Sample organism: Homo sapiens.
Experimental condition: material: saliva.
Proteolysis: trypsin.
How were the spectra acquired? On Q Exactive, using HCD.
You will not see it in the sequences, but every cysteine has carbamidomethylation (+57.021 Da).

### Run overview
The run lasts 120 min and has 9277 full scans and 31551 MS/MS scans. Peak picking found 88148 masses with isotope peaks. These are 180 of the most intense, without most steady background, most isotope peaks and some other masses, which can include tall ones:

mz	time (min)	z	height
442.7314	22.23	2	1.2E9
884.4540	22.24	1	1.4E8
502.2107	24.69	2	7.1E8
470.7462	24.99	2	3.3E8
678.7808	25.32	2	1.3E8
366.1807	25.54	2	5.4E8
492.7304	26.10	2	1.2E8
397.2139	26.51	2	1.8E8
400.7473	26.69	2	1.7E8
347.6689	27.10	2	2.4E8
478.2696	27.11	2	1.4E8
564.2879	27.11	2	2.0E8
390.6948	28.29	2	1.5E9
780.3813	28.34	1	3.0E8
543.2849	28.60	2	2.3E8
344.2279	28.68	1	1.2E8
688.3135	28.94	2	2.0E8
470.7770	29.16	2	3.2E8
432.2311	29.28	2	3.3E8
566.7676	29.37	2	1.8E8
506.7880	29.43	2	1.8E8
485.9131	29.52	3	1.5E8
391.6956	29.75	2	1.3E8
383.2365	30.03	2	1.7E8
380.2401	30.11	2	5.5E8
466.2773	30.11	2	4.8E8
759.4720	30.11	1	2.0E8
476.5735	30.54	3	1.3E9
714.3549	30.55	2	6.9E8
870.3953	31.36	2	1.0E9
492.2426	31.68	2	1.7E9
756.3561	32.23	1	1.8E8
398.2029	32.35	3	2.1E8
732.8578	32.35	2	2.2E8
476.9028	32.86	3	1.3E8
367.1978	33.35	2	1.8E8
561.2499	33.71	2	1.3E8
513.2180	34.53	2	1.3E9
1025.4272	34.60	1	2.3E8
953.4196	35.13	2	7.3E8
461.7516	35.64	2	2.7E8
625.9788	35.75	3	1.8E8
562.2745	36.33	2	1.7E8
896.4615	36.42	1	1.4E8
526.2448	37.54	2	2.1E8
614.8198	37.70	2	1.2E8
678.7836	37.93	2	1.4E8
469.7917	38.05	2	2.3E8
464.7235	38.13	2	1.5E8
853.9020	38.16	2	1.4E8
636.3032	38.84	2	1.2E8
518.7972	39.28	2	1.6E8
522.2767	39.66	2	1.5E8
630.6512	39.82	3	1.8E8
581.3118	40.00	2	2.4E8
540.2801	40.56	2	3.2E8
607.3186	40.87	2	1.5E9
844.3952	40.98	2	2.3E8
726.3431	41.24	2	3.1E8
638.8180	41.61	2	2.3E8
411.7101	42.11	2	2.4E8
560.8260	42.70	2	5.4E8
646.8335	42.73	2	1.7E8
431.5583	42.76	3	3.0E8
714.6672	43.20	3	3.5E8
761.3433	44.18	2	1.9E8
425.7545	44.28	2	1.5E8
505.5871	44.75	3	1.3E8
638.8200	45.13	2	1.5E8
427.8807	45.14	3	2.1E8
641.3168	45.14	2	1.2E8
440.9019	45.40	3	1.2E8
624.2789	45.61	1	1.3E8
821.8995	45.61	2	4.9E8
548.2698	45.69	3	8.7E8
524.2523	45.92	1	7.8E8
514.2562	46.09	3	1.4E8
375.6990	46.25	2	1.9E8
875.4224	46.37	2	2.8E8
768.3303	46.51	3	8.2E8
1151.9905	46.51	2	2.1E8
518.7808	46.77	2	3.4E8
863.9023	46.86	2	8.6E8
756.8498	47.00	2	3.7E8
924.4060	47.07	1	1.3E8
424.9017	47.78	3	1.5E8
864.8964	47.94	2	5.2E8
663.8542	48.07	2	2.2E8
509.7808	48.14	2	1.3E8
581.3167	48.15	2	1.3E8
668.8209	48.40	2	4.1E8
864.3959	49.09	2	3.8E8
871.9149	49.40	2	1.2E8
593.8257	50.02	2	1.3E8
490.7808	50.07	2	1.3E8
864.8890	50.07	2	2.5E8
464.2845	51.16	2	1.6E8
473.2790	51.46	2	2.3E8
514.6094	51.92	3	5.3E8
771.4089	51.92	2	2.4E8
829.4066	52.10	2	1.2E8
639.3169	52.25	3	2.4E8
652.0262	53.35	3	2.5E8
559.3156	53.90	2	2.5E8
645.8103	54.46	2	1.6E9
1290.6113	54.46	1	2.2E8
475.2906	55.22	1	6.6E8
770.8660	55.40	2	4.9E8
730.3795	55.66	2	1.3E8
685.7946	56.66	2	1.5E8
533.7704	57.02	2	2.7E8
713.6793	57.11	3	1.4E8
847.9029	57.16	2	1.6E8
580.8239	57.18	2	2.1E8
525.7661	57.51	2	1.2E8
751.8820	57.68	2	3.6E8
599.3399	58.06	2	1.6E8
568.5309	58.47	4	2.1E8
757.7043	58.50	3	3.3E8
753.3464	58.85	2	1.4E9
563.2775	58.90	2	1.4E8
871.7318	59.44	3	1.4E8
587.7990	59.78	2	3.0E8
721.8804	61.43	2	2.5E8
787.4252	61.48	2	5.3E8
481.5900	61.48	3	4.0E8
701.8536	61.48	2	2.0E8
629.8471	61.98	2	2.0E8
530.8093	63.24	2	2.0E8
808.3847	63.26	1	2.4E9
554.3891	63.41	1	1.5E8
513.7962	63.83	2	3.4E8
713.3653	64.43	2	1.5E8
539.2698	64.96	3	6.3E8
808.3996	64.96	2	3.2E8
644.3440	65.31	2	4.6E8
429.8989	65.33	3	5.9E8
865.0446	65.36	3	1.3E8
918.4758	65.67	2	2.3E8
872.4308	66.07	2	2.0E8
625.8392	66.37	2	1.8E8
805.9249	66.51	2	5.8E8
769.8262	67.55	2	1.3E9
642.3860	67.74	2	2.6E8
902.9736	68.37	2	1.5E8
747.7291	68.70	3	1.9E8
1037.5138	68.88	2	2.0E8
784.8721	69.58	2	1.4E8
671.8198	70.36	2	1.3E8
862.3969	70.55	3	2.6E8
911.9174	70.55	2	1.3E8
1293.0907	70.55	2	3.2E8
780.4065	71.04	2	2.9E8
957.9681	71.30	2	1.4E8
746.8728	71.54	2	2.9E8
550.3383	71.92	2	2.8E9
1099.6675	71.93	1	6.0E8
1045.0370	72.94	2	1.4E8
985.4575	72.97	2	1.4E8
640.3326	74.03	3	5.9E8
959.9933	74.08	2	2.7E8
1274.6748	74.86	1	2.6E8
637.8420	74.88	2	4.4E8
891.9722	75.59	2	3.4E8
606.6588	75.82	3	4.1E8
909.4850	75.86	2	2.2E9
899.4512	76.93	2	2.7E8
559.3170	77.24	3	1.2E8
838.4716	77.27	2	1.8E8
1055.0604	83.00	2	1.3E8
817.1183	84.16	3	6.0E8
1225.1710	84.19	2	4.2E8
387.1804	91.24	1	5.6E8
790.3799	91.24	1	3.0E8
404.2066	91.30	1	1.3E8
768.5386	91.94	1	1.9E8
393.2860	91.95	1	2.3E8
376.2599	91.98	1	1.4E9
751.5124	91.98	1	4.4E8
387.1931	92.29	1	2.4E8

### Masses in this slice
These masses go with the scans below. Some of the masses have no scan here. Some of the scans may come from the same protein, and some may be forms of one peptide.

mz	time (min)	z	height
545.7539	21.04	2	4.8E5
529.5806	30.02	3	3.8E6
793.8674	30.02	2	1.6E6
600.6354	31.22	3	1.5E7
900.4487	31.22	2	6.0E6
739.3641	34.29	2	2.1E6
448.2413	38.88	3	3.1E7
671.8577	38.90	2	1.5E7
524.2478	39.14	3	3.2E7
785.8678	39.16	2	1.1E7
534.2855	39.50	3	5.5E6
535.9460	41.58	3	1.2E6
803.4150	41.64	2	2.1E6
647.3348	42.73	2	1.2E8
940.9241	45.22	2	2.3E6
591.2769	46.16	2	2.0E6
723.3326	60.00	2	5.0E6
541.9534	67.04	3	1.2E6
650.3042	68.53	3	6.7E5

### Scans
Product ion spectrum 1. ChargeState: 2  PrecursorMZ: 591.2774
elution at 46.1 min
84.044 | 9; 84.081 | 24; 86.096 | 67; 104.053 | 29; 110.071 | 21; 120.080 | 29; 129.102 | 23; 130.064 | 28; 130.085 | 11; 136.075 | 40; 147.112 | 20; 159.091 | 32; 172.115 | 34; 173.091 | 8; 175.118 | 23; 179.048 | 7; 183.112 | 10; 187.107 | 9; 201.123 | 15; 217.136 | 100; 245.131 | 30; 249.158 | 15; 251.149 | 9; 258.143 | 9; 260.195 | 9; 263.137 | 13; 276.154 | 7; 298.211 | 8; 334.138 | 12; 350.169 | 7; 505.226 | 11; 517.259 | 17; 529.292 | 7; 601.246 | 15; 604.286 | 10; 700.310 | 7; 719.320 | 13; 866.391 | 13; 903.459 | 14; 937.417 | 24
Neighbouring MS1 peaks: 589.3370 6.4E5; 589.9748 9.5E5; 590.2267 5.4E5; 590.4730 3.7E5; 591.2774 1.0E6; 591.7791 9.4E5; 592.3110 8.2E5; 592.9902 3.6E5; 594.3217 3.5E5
Annotated peaks: 84.044 -> Imm-E-H2O; 84.081 -> Imm-K-NH3; 86.096 -> Imm-L/I; 104.053 -> Imm-M; 120.080 -> Imm-F; 129.102 -> y(1)-H2O; 130.085 -> y(1)-NH3; 147.112 -> y(1); 217.136 -> a(2); 245.131 -> b(2); 258.143 -> y(2)-H2O; 276.154 -> y(2); 334.138 -> AFD internal; 505.226 -> y(4); 604.286 -> y(5); 719.320 -> y(6); 866.391 -> y(7); 937.417 -> y(8)
Candidate: MLAFDVNDEK
Probability correct: 0.99

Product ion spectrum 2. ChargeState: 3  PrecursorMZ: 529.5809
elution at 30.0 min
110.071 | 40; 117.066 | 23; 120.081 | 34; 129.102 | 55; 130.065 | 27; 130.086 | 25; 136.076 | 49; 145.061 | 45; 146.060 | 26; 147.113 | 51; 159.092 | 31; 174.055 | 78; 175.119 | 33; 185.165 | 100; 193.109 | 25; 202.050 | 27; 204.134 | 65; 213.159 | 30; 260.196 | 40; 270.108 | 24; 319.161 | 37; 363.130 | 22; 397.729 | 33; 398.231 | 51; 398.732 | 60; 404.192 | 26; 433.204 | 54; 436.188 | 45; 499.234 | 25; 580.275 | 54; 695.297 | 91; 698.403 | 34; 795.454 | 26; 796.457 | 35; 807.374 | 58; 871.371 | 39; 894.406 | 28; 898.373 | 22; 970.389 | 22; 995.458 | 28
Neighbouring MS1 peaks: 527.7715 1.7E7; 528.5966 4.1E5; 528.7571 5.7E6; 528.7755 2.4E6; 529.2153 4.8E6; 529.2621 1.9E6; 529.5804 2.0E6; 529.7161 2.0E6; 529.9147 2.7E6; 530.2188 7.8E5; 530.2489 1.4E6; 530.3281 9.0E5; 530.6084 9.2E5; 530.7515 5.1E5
Annotated peaks: 110.071 -> Imm-H; 159.092 -> Imm-W; 175.119 -> y(1); 185.165 -> a(2); 213.159 -> b(2); 404.192 -> y(7)-CH4SO^2; 433.204 -> y(3); 436.188 -> y(7)^2; 807.374 -> y(7)-CH4SO; 871.371 -> y(7); 894.406 -> y(8)-CH4SO; 995.458 -> y(9)-CH4SO
Candidate: LVEWTSPGHM[Oxidation]EER
Probability correct: 0.85

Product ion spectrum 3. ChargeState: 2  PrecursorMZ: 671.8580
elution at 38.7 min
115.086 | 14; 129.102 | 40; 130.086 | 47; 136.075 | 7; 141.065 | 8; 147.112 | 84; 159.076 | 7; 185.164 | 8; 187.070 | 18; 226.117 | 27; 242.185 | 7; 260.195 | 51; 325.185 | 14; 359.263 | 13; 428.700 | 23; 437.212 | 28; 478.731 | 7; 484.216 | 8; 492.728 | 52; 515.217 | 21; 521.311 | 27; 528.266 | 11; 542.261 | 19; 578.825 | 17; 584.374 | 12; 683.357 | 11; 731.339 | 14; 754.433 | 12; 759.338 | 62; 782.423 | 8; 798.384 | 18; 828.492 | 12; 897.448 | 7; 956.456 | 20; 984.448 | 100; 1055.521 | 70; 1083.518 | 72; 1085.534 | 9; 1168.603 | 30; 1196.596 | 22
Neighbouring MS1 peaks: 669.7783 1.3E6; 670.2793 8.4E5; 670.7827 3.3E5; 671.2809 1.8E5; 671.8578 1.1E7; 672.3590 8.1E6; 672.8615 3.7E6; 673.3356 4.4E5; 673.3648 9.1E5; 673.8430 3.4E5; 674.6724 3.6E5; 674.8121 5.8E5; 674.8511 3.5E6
Annotated peaks: 129.102 -> y(1)-H2O; 130.086 -> y(1)-NH3; 147.112 -> y(1); 159.076 -> a(2); 187.070 -> b(2); 226.117 -> PQ internal; 242.185 -> y(2)-H2O; 260.195 -> y(2); 325.185 -> PQV internal; 359.263 -> y(3); 428.700 -> b(8)^2; 484.216 -> b(9)-NH3^2; 492.728 -> b(9)^2; 515.217 -> b(5); 521.311 -> y(9)^2; 542.261 -> b(10)^2; 578.825 -> y(10)^2; 584.374 -> y(5); 731.339 -> a(7); 759.338 -> b(7); 828.492 -> y(7); 956.456 -> a(9); 984.448 -> b(9); 1055.521 -> a(10); 1083.518 -> b(10); 1168.603 -> a(11); 1196.596 -> b(11)
Candidate: ADDGRPFPQVIK
Probability correct: 0.99

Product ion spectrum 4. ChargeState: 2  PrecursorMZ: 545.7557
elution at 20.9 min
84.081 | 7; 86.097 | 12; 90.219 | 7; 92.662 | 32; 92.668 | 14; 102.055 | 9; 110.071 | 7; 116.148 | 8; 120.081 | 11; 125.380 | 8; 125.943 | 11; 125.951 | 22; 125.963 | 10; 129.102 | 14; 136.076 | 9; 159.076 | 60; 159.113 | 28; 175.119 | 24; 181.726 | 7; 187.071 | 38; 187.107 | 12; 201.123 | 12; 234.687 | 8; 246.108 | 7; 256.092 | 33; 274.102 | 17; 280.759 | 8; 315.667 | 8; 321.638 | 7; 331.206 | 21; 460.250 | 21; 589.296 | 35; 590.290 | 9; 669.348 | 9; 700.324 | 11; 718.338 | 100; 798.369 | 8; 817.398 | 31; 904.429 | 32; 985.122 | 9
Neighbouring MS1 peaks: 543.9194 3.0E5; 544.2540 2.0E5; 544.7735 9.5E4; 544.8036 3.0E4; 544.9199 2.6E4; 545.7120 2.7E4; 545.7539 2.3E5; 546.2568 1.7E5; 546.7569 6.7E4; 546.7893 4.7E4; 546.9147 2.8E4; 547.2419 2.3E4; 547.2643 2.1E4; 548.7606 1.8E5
Annotated peaks: 102.055 -> Imm-E; 159.076 -> a(2); 159.113 -> SV-CO internal; 175.119 -> y(1); 187.071 -> b(2); 187.107 -> SV internal; 246.108 -> a(3); 256.092 -> b(3)-H2O; 274.102 -> b(3); 331.206 -> y(3); 460.250 -> y(4); 589.296 -> y(5); 700.324 -> y(6)-H2O; 718.338 -> y(6); 817.398 -> y(7); 904.429 -> y(8)
Candidate: DASVEEEGVR
Probability correct: 0.99

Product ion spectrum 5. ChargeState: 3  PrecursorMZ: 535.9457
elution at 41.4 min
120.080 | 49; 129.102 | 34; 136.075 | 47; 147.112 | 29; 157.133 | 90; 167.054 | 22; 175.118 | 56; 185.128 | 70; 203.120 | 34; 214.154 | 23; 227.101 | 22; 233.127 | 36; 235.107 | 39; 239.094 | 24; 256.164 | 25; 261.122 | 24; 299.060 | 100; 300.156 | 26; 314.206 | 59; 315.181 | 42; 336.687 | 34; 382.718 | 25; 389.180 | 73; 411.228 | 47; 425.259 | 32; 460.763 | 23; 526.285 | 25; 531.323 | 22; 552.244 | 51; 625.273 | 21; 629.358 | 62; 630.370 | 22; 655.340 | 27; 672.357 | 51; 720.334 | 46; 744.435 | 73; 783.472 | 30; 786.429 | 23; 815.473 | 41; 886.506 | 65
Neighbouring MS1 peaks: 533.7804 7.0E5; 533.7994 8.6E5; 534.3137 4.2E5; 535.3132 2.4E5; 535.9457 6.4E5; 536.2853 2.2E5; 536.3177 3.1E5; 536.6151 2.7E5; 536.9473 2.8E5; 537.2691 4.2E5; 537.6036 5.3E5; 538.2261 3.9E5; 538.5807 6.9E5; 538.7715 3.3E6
Annotated peaks: 129.102 -> y(1)-H2O; 136.075 -> Imm-Y; 147.112 -> y(1); 233.127 -> a(2); 261.122 -> b(2); 336.687 -> y(5)^2; 389.180 -> b(3); 552.244 -> b(4); 655.340 -> y(5)-NH3; 672.357 -> y(5); 720.334 -> b(6); 886.506 -> y(7)
Candidate: PYQYPALTPEQK[Carbamyl]K
Probability correct: 0.90

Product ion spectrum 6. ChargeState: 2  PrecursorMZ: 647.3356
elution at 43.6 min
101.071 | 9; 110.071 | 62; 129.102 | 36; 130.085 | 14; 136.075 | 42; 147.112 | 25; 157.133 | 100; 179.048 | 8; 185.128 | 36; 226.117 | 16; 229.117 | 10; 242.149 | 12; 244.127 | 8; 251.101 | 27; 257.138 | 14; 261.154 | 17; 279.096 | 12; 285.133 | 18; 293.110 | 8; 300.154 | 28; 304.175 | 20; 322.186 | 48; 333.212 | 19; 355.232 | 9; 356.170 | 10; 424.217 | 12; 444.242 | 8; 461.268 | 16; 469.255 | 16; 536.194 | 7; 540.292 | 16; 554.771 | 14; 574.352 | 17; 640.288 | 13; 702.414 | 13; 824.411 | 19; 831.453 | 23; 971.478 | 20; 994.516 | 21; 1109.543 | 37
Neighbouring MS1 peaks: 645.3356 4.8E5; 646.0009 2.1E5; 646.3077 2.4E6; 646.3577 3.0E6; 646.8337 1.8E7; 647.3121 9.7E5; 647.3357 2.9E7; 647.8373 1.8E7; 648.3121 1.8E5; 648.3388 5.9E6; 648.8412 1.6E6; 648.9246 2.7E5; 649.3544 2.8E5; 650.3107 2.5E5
Annotated peaks: 101.071 -> Imm-Q; 129.102 -> y(1)-H2O; 130.085 -> y(1)-NH3; 136.075 -> Imm-Y; 147.112 -> y(1); 157.133 -> a(2); 185.128 -> b(2); 229.117 -> LD internal; 242.149 -> QL internal; 251.101 -> DY-CO internal; 279.096 -> DY internal; 293.110 -> YE internal; 300.154 -> b(3); 333.212 -> y(3); 444.242 -> y(4)-NH3; 461.268 -> y(4); 536.194 -> DYEQ internal; 574.352 -> y(5); 702.414 -> y(6); 831.453 -> y(7); 994.516 -> y(8); 1109.543 -> y(9)
Candidate: ALDYEQLQSVK
Probability correct: 0.99
Probable co-eluting peptide: ALHFAISEYNK (2+, m/z 646.83): 261.154 -> y(2); 322.186 -> b(3); 424.217 -> y(3); 469.255 -> b(4); 540.292 -> b(5); 640.288 -> y(5); 824.411 -> y(7); 971.478 -> y(8)

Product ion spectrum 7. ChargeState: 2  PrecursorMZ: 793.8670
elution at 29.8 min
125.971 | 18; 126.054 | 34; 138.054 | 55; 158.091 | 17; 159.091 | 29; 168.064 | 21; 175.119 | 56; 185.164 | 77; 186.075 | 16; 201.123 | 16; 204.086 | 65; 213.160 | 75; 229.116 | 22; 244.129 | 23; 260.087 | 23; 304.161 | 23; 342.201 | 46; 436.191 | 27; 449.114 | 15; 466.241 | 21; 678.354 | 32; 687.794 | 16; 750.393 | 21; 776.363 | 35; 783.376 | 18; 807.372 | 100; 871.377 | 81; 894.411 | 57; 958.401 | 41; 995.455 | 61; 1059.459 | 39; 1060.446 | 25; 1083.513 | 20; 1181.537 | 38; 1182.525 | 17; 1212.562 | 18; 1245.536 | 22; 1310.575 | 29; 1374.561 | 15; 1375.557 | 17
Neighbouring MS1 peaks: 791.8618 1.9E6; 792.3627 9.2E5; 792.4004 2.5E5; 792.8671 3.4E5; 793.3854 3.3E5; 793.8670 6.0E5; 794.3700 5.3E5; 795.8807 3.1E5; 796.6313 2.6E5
The same neutral mass as scan 2, at another charge and at about the same time. Shared peaks include scan 2's b(2), y(1), y(7) and y(7)^2.
Annotated peaks: 158.091 -> y(1)-NH3; 159.091 -> Imm-W; 175.119 -> y(1); 185.164 -> a(2); 201.123 -> VE-CO internal; 213.160 -> b(2); 229.116 -> VE internal; 304.161 -> y(2); 342.201 -> b(3); 436.191 -> y(7)^2; 687.794 -> y(11)^2; 807.372 -> y(7)-CH4SO; 871.377 -> y(7); 894.411 -> y(8)-CH4SO; 958.401 -> y(8); 995.455 -> y(9)-CH4SO; 1059.459 -> y(9); 1181.537 -> y(10)-CH4SO; 1245.536 -> y(10); 1310.575 -> y(11)-CH4SO; 1374.561 -> y(11); 1375.557 -> y(11) isotope
Candidate: LVEWTSPGHM[Oxidation]EER
Probability correct: 0.95

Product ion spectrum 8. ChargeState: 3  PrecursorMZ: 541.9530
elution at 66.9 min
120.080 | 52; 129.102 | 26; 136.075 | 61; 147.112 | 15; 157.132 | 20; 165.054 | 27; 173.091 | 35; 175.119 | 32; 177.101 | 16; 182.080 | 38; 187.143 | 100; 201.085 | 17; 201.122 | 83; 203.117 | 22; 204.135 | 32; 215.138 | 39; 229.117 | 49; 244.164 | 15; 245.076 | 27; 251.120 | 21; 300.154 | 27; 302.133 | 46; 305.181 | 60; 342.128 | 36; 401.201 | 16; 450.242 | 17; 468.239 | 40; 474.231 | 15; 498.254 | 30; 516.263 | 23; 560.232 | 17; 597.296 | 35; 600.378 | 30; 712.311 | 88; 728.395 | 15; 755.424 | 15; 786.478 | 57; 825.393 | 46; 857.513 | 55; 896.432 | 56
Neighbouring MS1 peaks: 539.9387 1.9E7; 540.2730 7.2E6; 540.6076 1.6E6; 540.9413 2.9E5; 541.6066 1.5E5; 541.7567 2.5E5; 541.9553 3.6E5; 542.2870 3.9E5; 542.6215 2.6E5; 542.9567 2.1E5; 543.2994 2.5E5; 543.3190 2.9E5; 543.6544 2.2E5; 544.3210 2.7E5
Annotated peaks: 129.102 -> y(1)-H2O; 136.075 -> Imm-Y; 147.112 -> y(1); 173.091 -> TA internal; 187.143 -> a(2); 201.085 -> AE internal; 201.122 -> EV-CO internal; 204.135 -> y(2); 215.138 -> b(2); 229.117 -> EV internal; 245.076 -> DE internal; 300.154 -> AEV internal; 302.133 -> TAE internal; 305.181 -> y(3); 401.201 -> TAEV internal; 468.239 -> y(4); 498.254 -> b(5)-H2O; 516.263 -> b(5); 712.311 -> y(6); 825.393 -> y(7); 896.432 -> y(8)
Candidate: TITAEVLAIDEYTGK
Probability correct: 0.99

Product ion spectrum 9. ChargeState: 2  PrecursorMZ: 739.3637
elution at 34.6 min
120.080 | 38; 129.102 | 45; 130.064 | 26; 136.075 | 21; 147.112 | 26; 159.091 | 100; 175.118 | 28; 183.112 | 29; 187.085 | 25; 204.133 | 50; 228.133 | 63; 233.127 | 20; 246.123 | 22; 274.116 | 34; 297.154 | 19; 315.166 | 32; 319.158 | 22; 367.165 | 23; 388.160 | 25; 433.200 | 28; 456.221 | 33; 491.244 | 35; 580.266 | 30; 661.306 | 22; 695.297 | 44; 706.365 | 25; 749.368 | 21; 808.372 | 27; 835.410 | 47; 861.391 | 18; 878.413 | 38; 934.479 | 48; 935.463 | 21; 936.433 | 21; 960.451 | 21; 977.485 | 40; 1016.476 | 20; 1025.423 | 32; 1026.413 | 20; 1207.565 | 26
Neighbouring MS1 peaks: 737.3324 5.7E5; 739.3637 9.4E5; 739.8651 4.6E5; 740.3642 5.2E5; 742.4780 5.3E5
Annotated peaks: 129.102 -> y(1)-H2O; 147.112 -> y(1); 159.091 -> Imm-W; 228.133 -> b(2); 297.154 -> b(3)-H2O; 315.166 -> b(3); 388.160 -> NSW internal; 491.244 -> y(4); 749.368 -> y(6); 861.391 -> y(7)-NH3; 878.413 -> y(7); 960.451 -> y(8)-NH3; 977.485 -> y(8)
Candidate: INSWVESK[Carbamyl]TNEK
Probability correct: 0.85

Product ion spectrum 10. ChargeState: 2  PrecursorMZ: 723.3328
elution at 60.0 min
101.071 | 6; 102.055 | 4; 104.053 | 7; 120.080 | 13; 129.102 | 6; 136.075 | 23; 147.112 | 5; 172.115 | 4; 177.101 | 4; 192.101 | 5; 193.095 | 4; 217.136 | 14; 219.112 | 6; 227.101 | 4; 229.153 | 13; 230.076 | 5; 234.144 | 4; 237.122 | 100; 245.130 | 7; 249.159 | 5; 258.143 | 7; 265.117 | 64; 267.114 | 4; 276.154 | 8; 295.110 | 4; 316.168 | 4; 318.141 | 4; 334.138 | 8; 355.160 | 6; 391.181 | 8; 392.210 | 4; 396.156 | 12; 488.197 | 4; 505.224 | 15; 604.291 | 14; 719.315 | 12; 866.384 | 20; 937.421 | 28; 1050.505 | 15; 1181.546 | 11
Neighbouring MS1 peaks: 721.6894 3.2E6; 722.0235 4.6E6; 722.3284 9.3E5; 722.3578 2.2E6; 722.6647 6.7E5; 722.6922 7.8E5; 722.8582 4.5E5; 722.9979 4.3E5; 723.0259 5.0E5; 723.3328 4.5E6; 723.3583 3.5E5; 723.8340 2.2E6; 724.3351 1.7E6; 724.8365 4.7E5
Compared with scan 1, this peptide measures about 264.11 Da heavier. Shared peaks include scan 1's y(1), y(2), y(4), y(5), y(6), y(7) and y(8).
Annotated peaks: 102.055 -> Imm-E; 104.053 -> Imm-M; 120.080 -> Imm-F; 129.102 -> y(1)-H2O; 136.075 -> Imm-Y; 147.112 -> y(1); 217.136 -> ML-CO internal; 219.112 -> AF internal; 230.076 -> ND internal; 237.122 -> a(2); 245.130 -> ML internal; 258.143 -> y(2)-H2O; 265.117 -> b(2); 267.114 -> YM-CO internal; 276.154 -> y(2); 295.110 -> YM internal; 316.168 -> MLA internal; 334.138 -> AFD internal; 391.181 -> y(3); 396.156 -> b(3); 488.197 -> y(4)-NH3; 505.224 -> y(4); 604.291 -> y(5); 719.315 -> y(6); 866.384 -> y(7); 937.421 -> y(8); 1050.505 -> y(9); 1181.546 -> y(10)
Candidate: TYMLAFDVNDEK
Probability correct: 0.99

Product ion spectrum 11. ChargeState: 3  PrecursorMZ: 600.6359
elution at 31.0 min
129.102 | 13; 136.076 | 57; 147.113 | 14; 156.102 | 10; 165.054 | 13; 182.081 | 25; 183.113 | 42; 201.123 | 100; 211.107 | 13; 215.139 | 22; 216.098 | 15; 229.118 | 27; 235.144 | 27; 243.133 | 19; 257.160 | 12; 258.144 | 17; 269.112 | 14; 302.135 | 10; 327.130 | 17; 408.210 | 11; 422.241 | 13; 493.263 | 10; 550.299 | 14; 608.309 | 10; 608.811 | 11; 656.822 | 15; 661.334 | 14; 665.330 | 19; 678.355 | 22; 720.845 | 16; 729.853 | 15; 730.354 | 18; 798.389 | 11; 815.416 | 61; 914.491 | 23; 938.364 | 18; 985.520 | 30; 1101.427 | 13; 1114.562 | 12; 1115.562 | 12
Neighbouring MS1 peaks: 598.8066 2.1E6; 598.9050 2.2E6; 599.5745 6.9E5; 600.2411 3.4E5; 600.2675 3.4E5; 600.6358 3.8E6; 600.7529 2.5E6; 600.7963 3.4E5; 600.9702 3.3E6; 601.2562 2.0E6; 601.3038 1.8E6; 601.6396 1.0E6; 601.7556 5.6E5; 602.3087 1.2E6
Annotated peaks: 129.102 -> y(1)-H2O; 147.113 -> y(1); 201.123 -> a(2); 211.107 -> b(2)-H2O; 215.139 -> IE-CO internal; 216.098 -> NT internal; 229.118 -> b(2); 243.133 -> IE internal; 257.160 -> y(2)-H2O; 258.144 -> y(2)-NH3; 302.135 -> TEA internal; 408.210 -> y(6)^2; 422.241 -> y(3); 493.263 -> y(8)^2; 550.299 -> y(4); 608.309 -> y(10)^2; 608.811 -> y(10)^2 isotope; 656.822 -> y(11)-NH3^2; 661.334 -> y(5)-NH3; 665.330 -> y(11)^2; 678.355 -> y(5); 720.845 -> y(12)-H2O^2; 729.853 -> y(12)^2; 730.354 -> y(12)^2 isotope; 798.389 -> y(6)-NH3; 815.416 -> y(6); 914.491 -> y(7); 985.520 -> y(8); 1114.562 -> y(9); 1115.562 -> y(9) isotope
Candidate: EVIENTEAVHQQFQK
Probability correct: 0.99

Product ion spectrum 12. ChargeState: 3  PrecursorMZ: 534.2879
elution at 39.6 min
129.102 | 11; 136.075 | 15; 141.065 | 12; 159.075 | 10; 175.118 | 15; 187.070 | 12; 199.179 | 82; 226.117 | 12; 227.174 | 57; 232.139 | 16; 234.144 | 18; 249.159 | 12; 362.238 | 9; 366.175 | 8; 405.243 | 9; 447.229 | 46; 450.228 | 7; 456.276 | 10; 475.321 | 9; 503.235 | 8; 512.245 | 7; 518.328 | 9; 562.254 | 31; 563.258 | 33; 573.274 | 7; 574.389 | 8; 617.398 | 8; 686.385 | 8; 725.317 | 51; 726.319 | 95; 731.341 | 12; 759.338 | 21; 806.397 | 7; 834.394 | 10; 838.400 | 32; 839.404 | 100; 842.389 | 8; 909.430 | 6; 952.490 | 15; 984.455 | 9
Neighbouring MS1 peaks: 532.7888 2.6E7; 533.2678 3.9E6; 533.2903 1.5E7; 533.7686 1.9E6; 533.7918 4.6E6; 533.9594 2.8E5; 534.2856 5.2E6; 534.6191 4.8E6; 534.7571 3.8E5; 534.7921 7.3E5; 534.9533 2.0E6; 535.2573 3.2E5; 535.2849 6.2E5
Annotated peaks: 129.102 -> y(1)-H2O; 159.075 -> a(2); 187.070 -> b(2); 234.144 -> y(2); 405.243 -> y(3); 518.328 -> y(4); 617.398 -> y(5); 731.341 -> a(7); 759.338 -> b(7); 984.455 -> b(9)
Candidate: ADDGRPFPQVIK[Carbamyl]SK
Probability correct: 0.40

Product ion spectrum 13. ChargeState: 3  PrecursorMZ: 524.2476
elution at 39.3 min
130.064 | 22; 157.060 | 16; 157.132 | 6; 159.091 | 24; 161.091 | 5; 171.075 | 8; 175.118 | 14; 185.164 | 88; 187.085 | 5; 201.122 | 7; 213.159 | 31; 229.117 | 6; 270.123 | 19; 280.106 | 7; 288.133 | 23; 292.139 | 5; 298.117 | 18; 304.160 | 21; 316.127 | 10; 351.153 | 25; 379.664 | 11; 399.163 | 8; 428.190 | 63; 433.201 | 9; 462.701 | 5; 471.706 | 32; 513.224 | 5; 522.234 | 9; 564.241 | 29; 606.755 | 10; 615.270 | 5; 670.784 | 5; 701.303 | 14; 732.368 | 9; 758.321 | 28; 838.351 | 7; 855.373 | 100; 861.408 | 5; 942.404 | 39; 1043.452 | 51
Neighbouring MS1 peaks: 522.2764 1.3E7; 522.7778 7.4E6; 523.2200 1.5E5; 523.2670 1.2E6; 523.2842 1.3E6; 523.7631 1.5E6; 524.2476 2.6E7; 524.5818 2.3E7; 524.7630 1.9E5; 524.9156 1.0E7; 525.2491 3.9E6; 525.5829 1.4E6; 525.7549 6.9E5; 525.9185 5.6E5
Against scan 7, this peptide measures about 16.00 Da lighter. Shared peaks include scan 7's b(2), y(1) and y(2). Moved by the same mass, divided by the ion's charge: that scan's y(7) to 855.373, y(7)^2 to 428.190, y(8) to 942.404, y(9) to 1043.452.
Annotated peaks: 159.091 -> Imm-W; 175.118 -> y(1); 185.164 -> a(2); 201.122 -> VE-CO internal; 213.159 -> b(2); 229.117 -> VE internal; 270.123 -> WT-H2O internal; 288.133 -> WT internal; 292.139 -> PGH internal; 298.117 -> EW-H2O internal; 304.160 -> y(2); 316.127 -> EW internal; 351.153 -> y(5)^2; 379.664 -> y(6)^2; 428.190 -> y(7)^2; 433.201 -> y(3); 462.701 -> y(8)-H2O^2; 471.706 -> y(8)^2; 513.224 -> y(9)-H2O^2; 522.234 -> y(9)^2; 564.241 -> y(4); 606.755 -> y(10)-NH3^2; 615.270 -> y(10)^2; 670.784 -> y(11)-H2O^2; 701.303 -> y(5); 758.321 -> y(6); 838.351 -> y(7)-NH3; 855.373 -> y(7); 942.404 -> y(8); 1043.452 -> y(9)
Candidate: LVEWTSPGHMEER
Probability correct: 0.99

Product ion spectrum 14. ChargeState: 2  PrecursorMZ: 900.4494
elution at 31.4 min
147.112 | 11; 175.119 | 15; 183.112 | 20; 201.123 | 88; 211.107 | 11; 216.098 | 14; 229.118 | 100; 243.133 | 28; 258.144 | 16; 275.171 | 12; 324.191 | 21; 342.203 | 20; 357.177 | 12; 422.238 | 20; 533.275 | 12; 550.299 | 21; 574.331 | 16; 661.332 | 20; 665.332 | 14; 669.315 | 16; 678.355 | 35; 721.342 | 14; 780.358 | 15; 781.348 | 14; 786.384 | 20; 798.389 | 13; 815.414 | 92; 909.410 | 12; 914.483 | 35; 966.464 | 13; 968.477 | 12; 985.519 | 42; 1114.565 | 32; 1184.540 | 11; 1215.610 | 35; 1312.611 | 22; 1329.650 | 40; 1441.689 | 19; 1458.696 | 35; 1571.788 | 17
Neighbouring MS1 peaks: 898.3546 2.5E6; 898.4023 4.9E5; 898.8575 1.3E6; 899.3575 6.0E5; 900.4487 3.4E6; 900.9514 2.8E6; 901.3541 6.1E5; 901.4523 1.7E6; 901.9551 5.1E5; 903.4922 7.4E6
The same neutral mass as scan 11, in a different charge state and at about the same time. The peaks in common include that scan's y(3), y(4), y(5), y(6), y(7), y(8), y(9) and y(11)^2.
Annotated peaks: 147.112 -> y(1); 201.123 -> a(2); 211.107 -> b(2)-H2O; 216.098 -> NT internal; 229.118 -> b(2); 243.133 -> IE internal; 258.144 -> y(2)-NH3; 275.171 -> y(2); 324.191 -> b(3)-H2O; 342.203 -> b(3); 357.177 -> IEN internal; 422.238 -> y(3); 533.275 -> y(4)-NH3; 550.299 -> y(4); 661.332 -> y(5)-NH3; 665.332 -> y(11)^2; 669.315 -> b(6)-NH3; 678.355 -> y(5); 721.342 -> y(12)-NH3^2; 786.384 -> y(13)^2; 798.389 -> y(6)-NH3; 815.414 -> y(6); 914.483 -> y(7); 985.519 -> y(8); 1114.565 -> y(9); 1215.610 -> y(10); 1329.650 -> y(11); 1458.696 -> y(12); 1571.788 -> y(13)
Candidate: EVIENTEAVHQQFQK
Probability correct: 0.99

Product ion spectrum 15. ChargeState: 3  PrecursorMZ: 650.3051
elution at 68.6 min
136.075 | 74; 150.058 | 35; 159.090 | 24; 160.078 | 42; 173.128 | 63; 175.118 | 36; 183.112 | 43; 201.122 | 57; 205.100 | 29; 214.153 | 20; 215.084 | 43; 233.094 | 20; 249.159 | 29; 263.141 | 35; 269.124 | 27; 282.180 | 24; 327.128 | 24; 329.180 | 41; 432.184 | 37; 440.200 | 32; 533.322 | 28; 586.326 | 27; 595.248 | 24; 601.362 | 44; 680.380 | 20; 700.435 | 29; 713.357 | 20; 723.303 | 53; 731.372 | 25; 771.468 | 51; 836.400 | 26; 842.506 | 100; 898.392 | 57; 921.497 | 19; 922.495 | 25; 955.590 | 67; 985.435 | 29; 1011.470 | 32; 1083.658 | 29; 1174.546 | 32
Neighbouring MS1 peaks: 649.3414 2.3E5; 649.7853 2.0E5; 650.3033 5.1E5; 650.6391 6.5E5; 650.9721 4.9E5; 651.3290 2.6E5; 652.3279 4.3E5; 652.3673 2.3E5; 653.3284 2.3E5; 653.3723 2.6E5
Annotated peaks: 136.075 -> Imm-Y; 205.100 -> a(2); 215.084 -> b(2)-H2O; 233.094 -> b(2); 440.200 -> y(3); 898.392 -> y(7); 1011.470 -> y(8); 1174.546 -> y(9)
Candidate: MTVADGTVYIAQQMHFH
Probability correct: 0.90

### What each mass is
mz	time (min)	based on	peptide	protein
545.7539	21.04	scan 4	DASVEEEGVR	CST3
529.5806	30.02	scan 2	LVEWTSPGHM[Oxidation]EER	SERPINB13
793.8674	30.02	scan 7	LVEWTSPGHM[Oxidation]EER	SERPINB13
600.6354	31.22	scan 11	EVIENTEAVHQQFQK	SERPINB13
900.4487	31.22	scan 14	EVIENTEAVHQQFQK	SERPINB13
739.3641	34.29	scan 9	INSWVESK[Carbamyl]TNEK	SERPINB13
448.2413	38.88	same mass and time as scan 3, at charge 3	ADDGRPFPQVIK	ALDOA
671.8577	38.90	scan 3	ADDGRPFPQVIK	ALDOA
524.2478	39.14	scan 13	LVEWTSPGHMEER	SERPINB13
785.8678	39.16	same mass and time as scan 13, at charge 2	LVEWTSPGHMEER	SERPINB13
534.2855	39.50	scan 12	ADDGRPFPQVIK[Carbamyl]SK (only a guess)	ALDOA, if the peptide is right
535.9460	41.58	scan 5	PYQYPALTPEQK[Carbamyl]K	ALDOA
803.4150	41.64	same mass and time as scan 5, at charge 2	PYQYPALTPEQK[Carbamyl]K	ALDOA
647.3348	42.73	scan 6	ALDYEQLQSVK	DSG3
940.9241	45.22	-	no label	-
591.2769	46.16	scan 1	MLAFDVNDEK	ORM1
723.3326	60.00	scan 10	TYMLAFDVNDEK	ORM1
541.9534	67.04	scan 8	TITAEVLAIDEYTGK	DSG3
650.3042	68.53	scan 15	MTVADGTVYIAQQMHFH	CA6

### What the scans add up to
- Scans 1 and 10: 2 peptides of Alpha-1-acid glycoprotein 1 (ORM1, P02763). These scans cover residues 127-138 of its 201 residues.
- Scans 2, 7, 9, 11, 13 and 14: 3 peptides of Serpin B13 (SERPINB13, Q9UIV8). These scans cover residues 74-88, 148-159 and 267-279 of its 391 residues.
- Scans 3 and 5: 2 peptides of Fructose-bisphosphate aldolase A (ALDOA, P04075). These scans cover residues 2-14 and 88-99 of its 364 residues. Scan 12 may belong here too.
- Scans 6 and 8: 2 peptides of Desmoglein-3 (DSG3, P32926). These scans cover residues 334-344 and 461-475 of its 999 residues.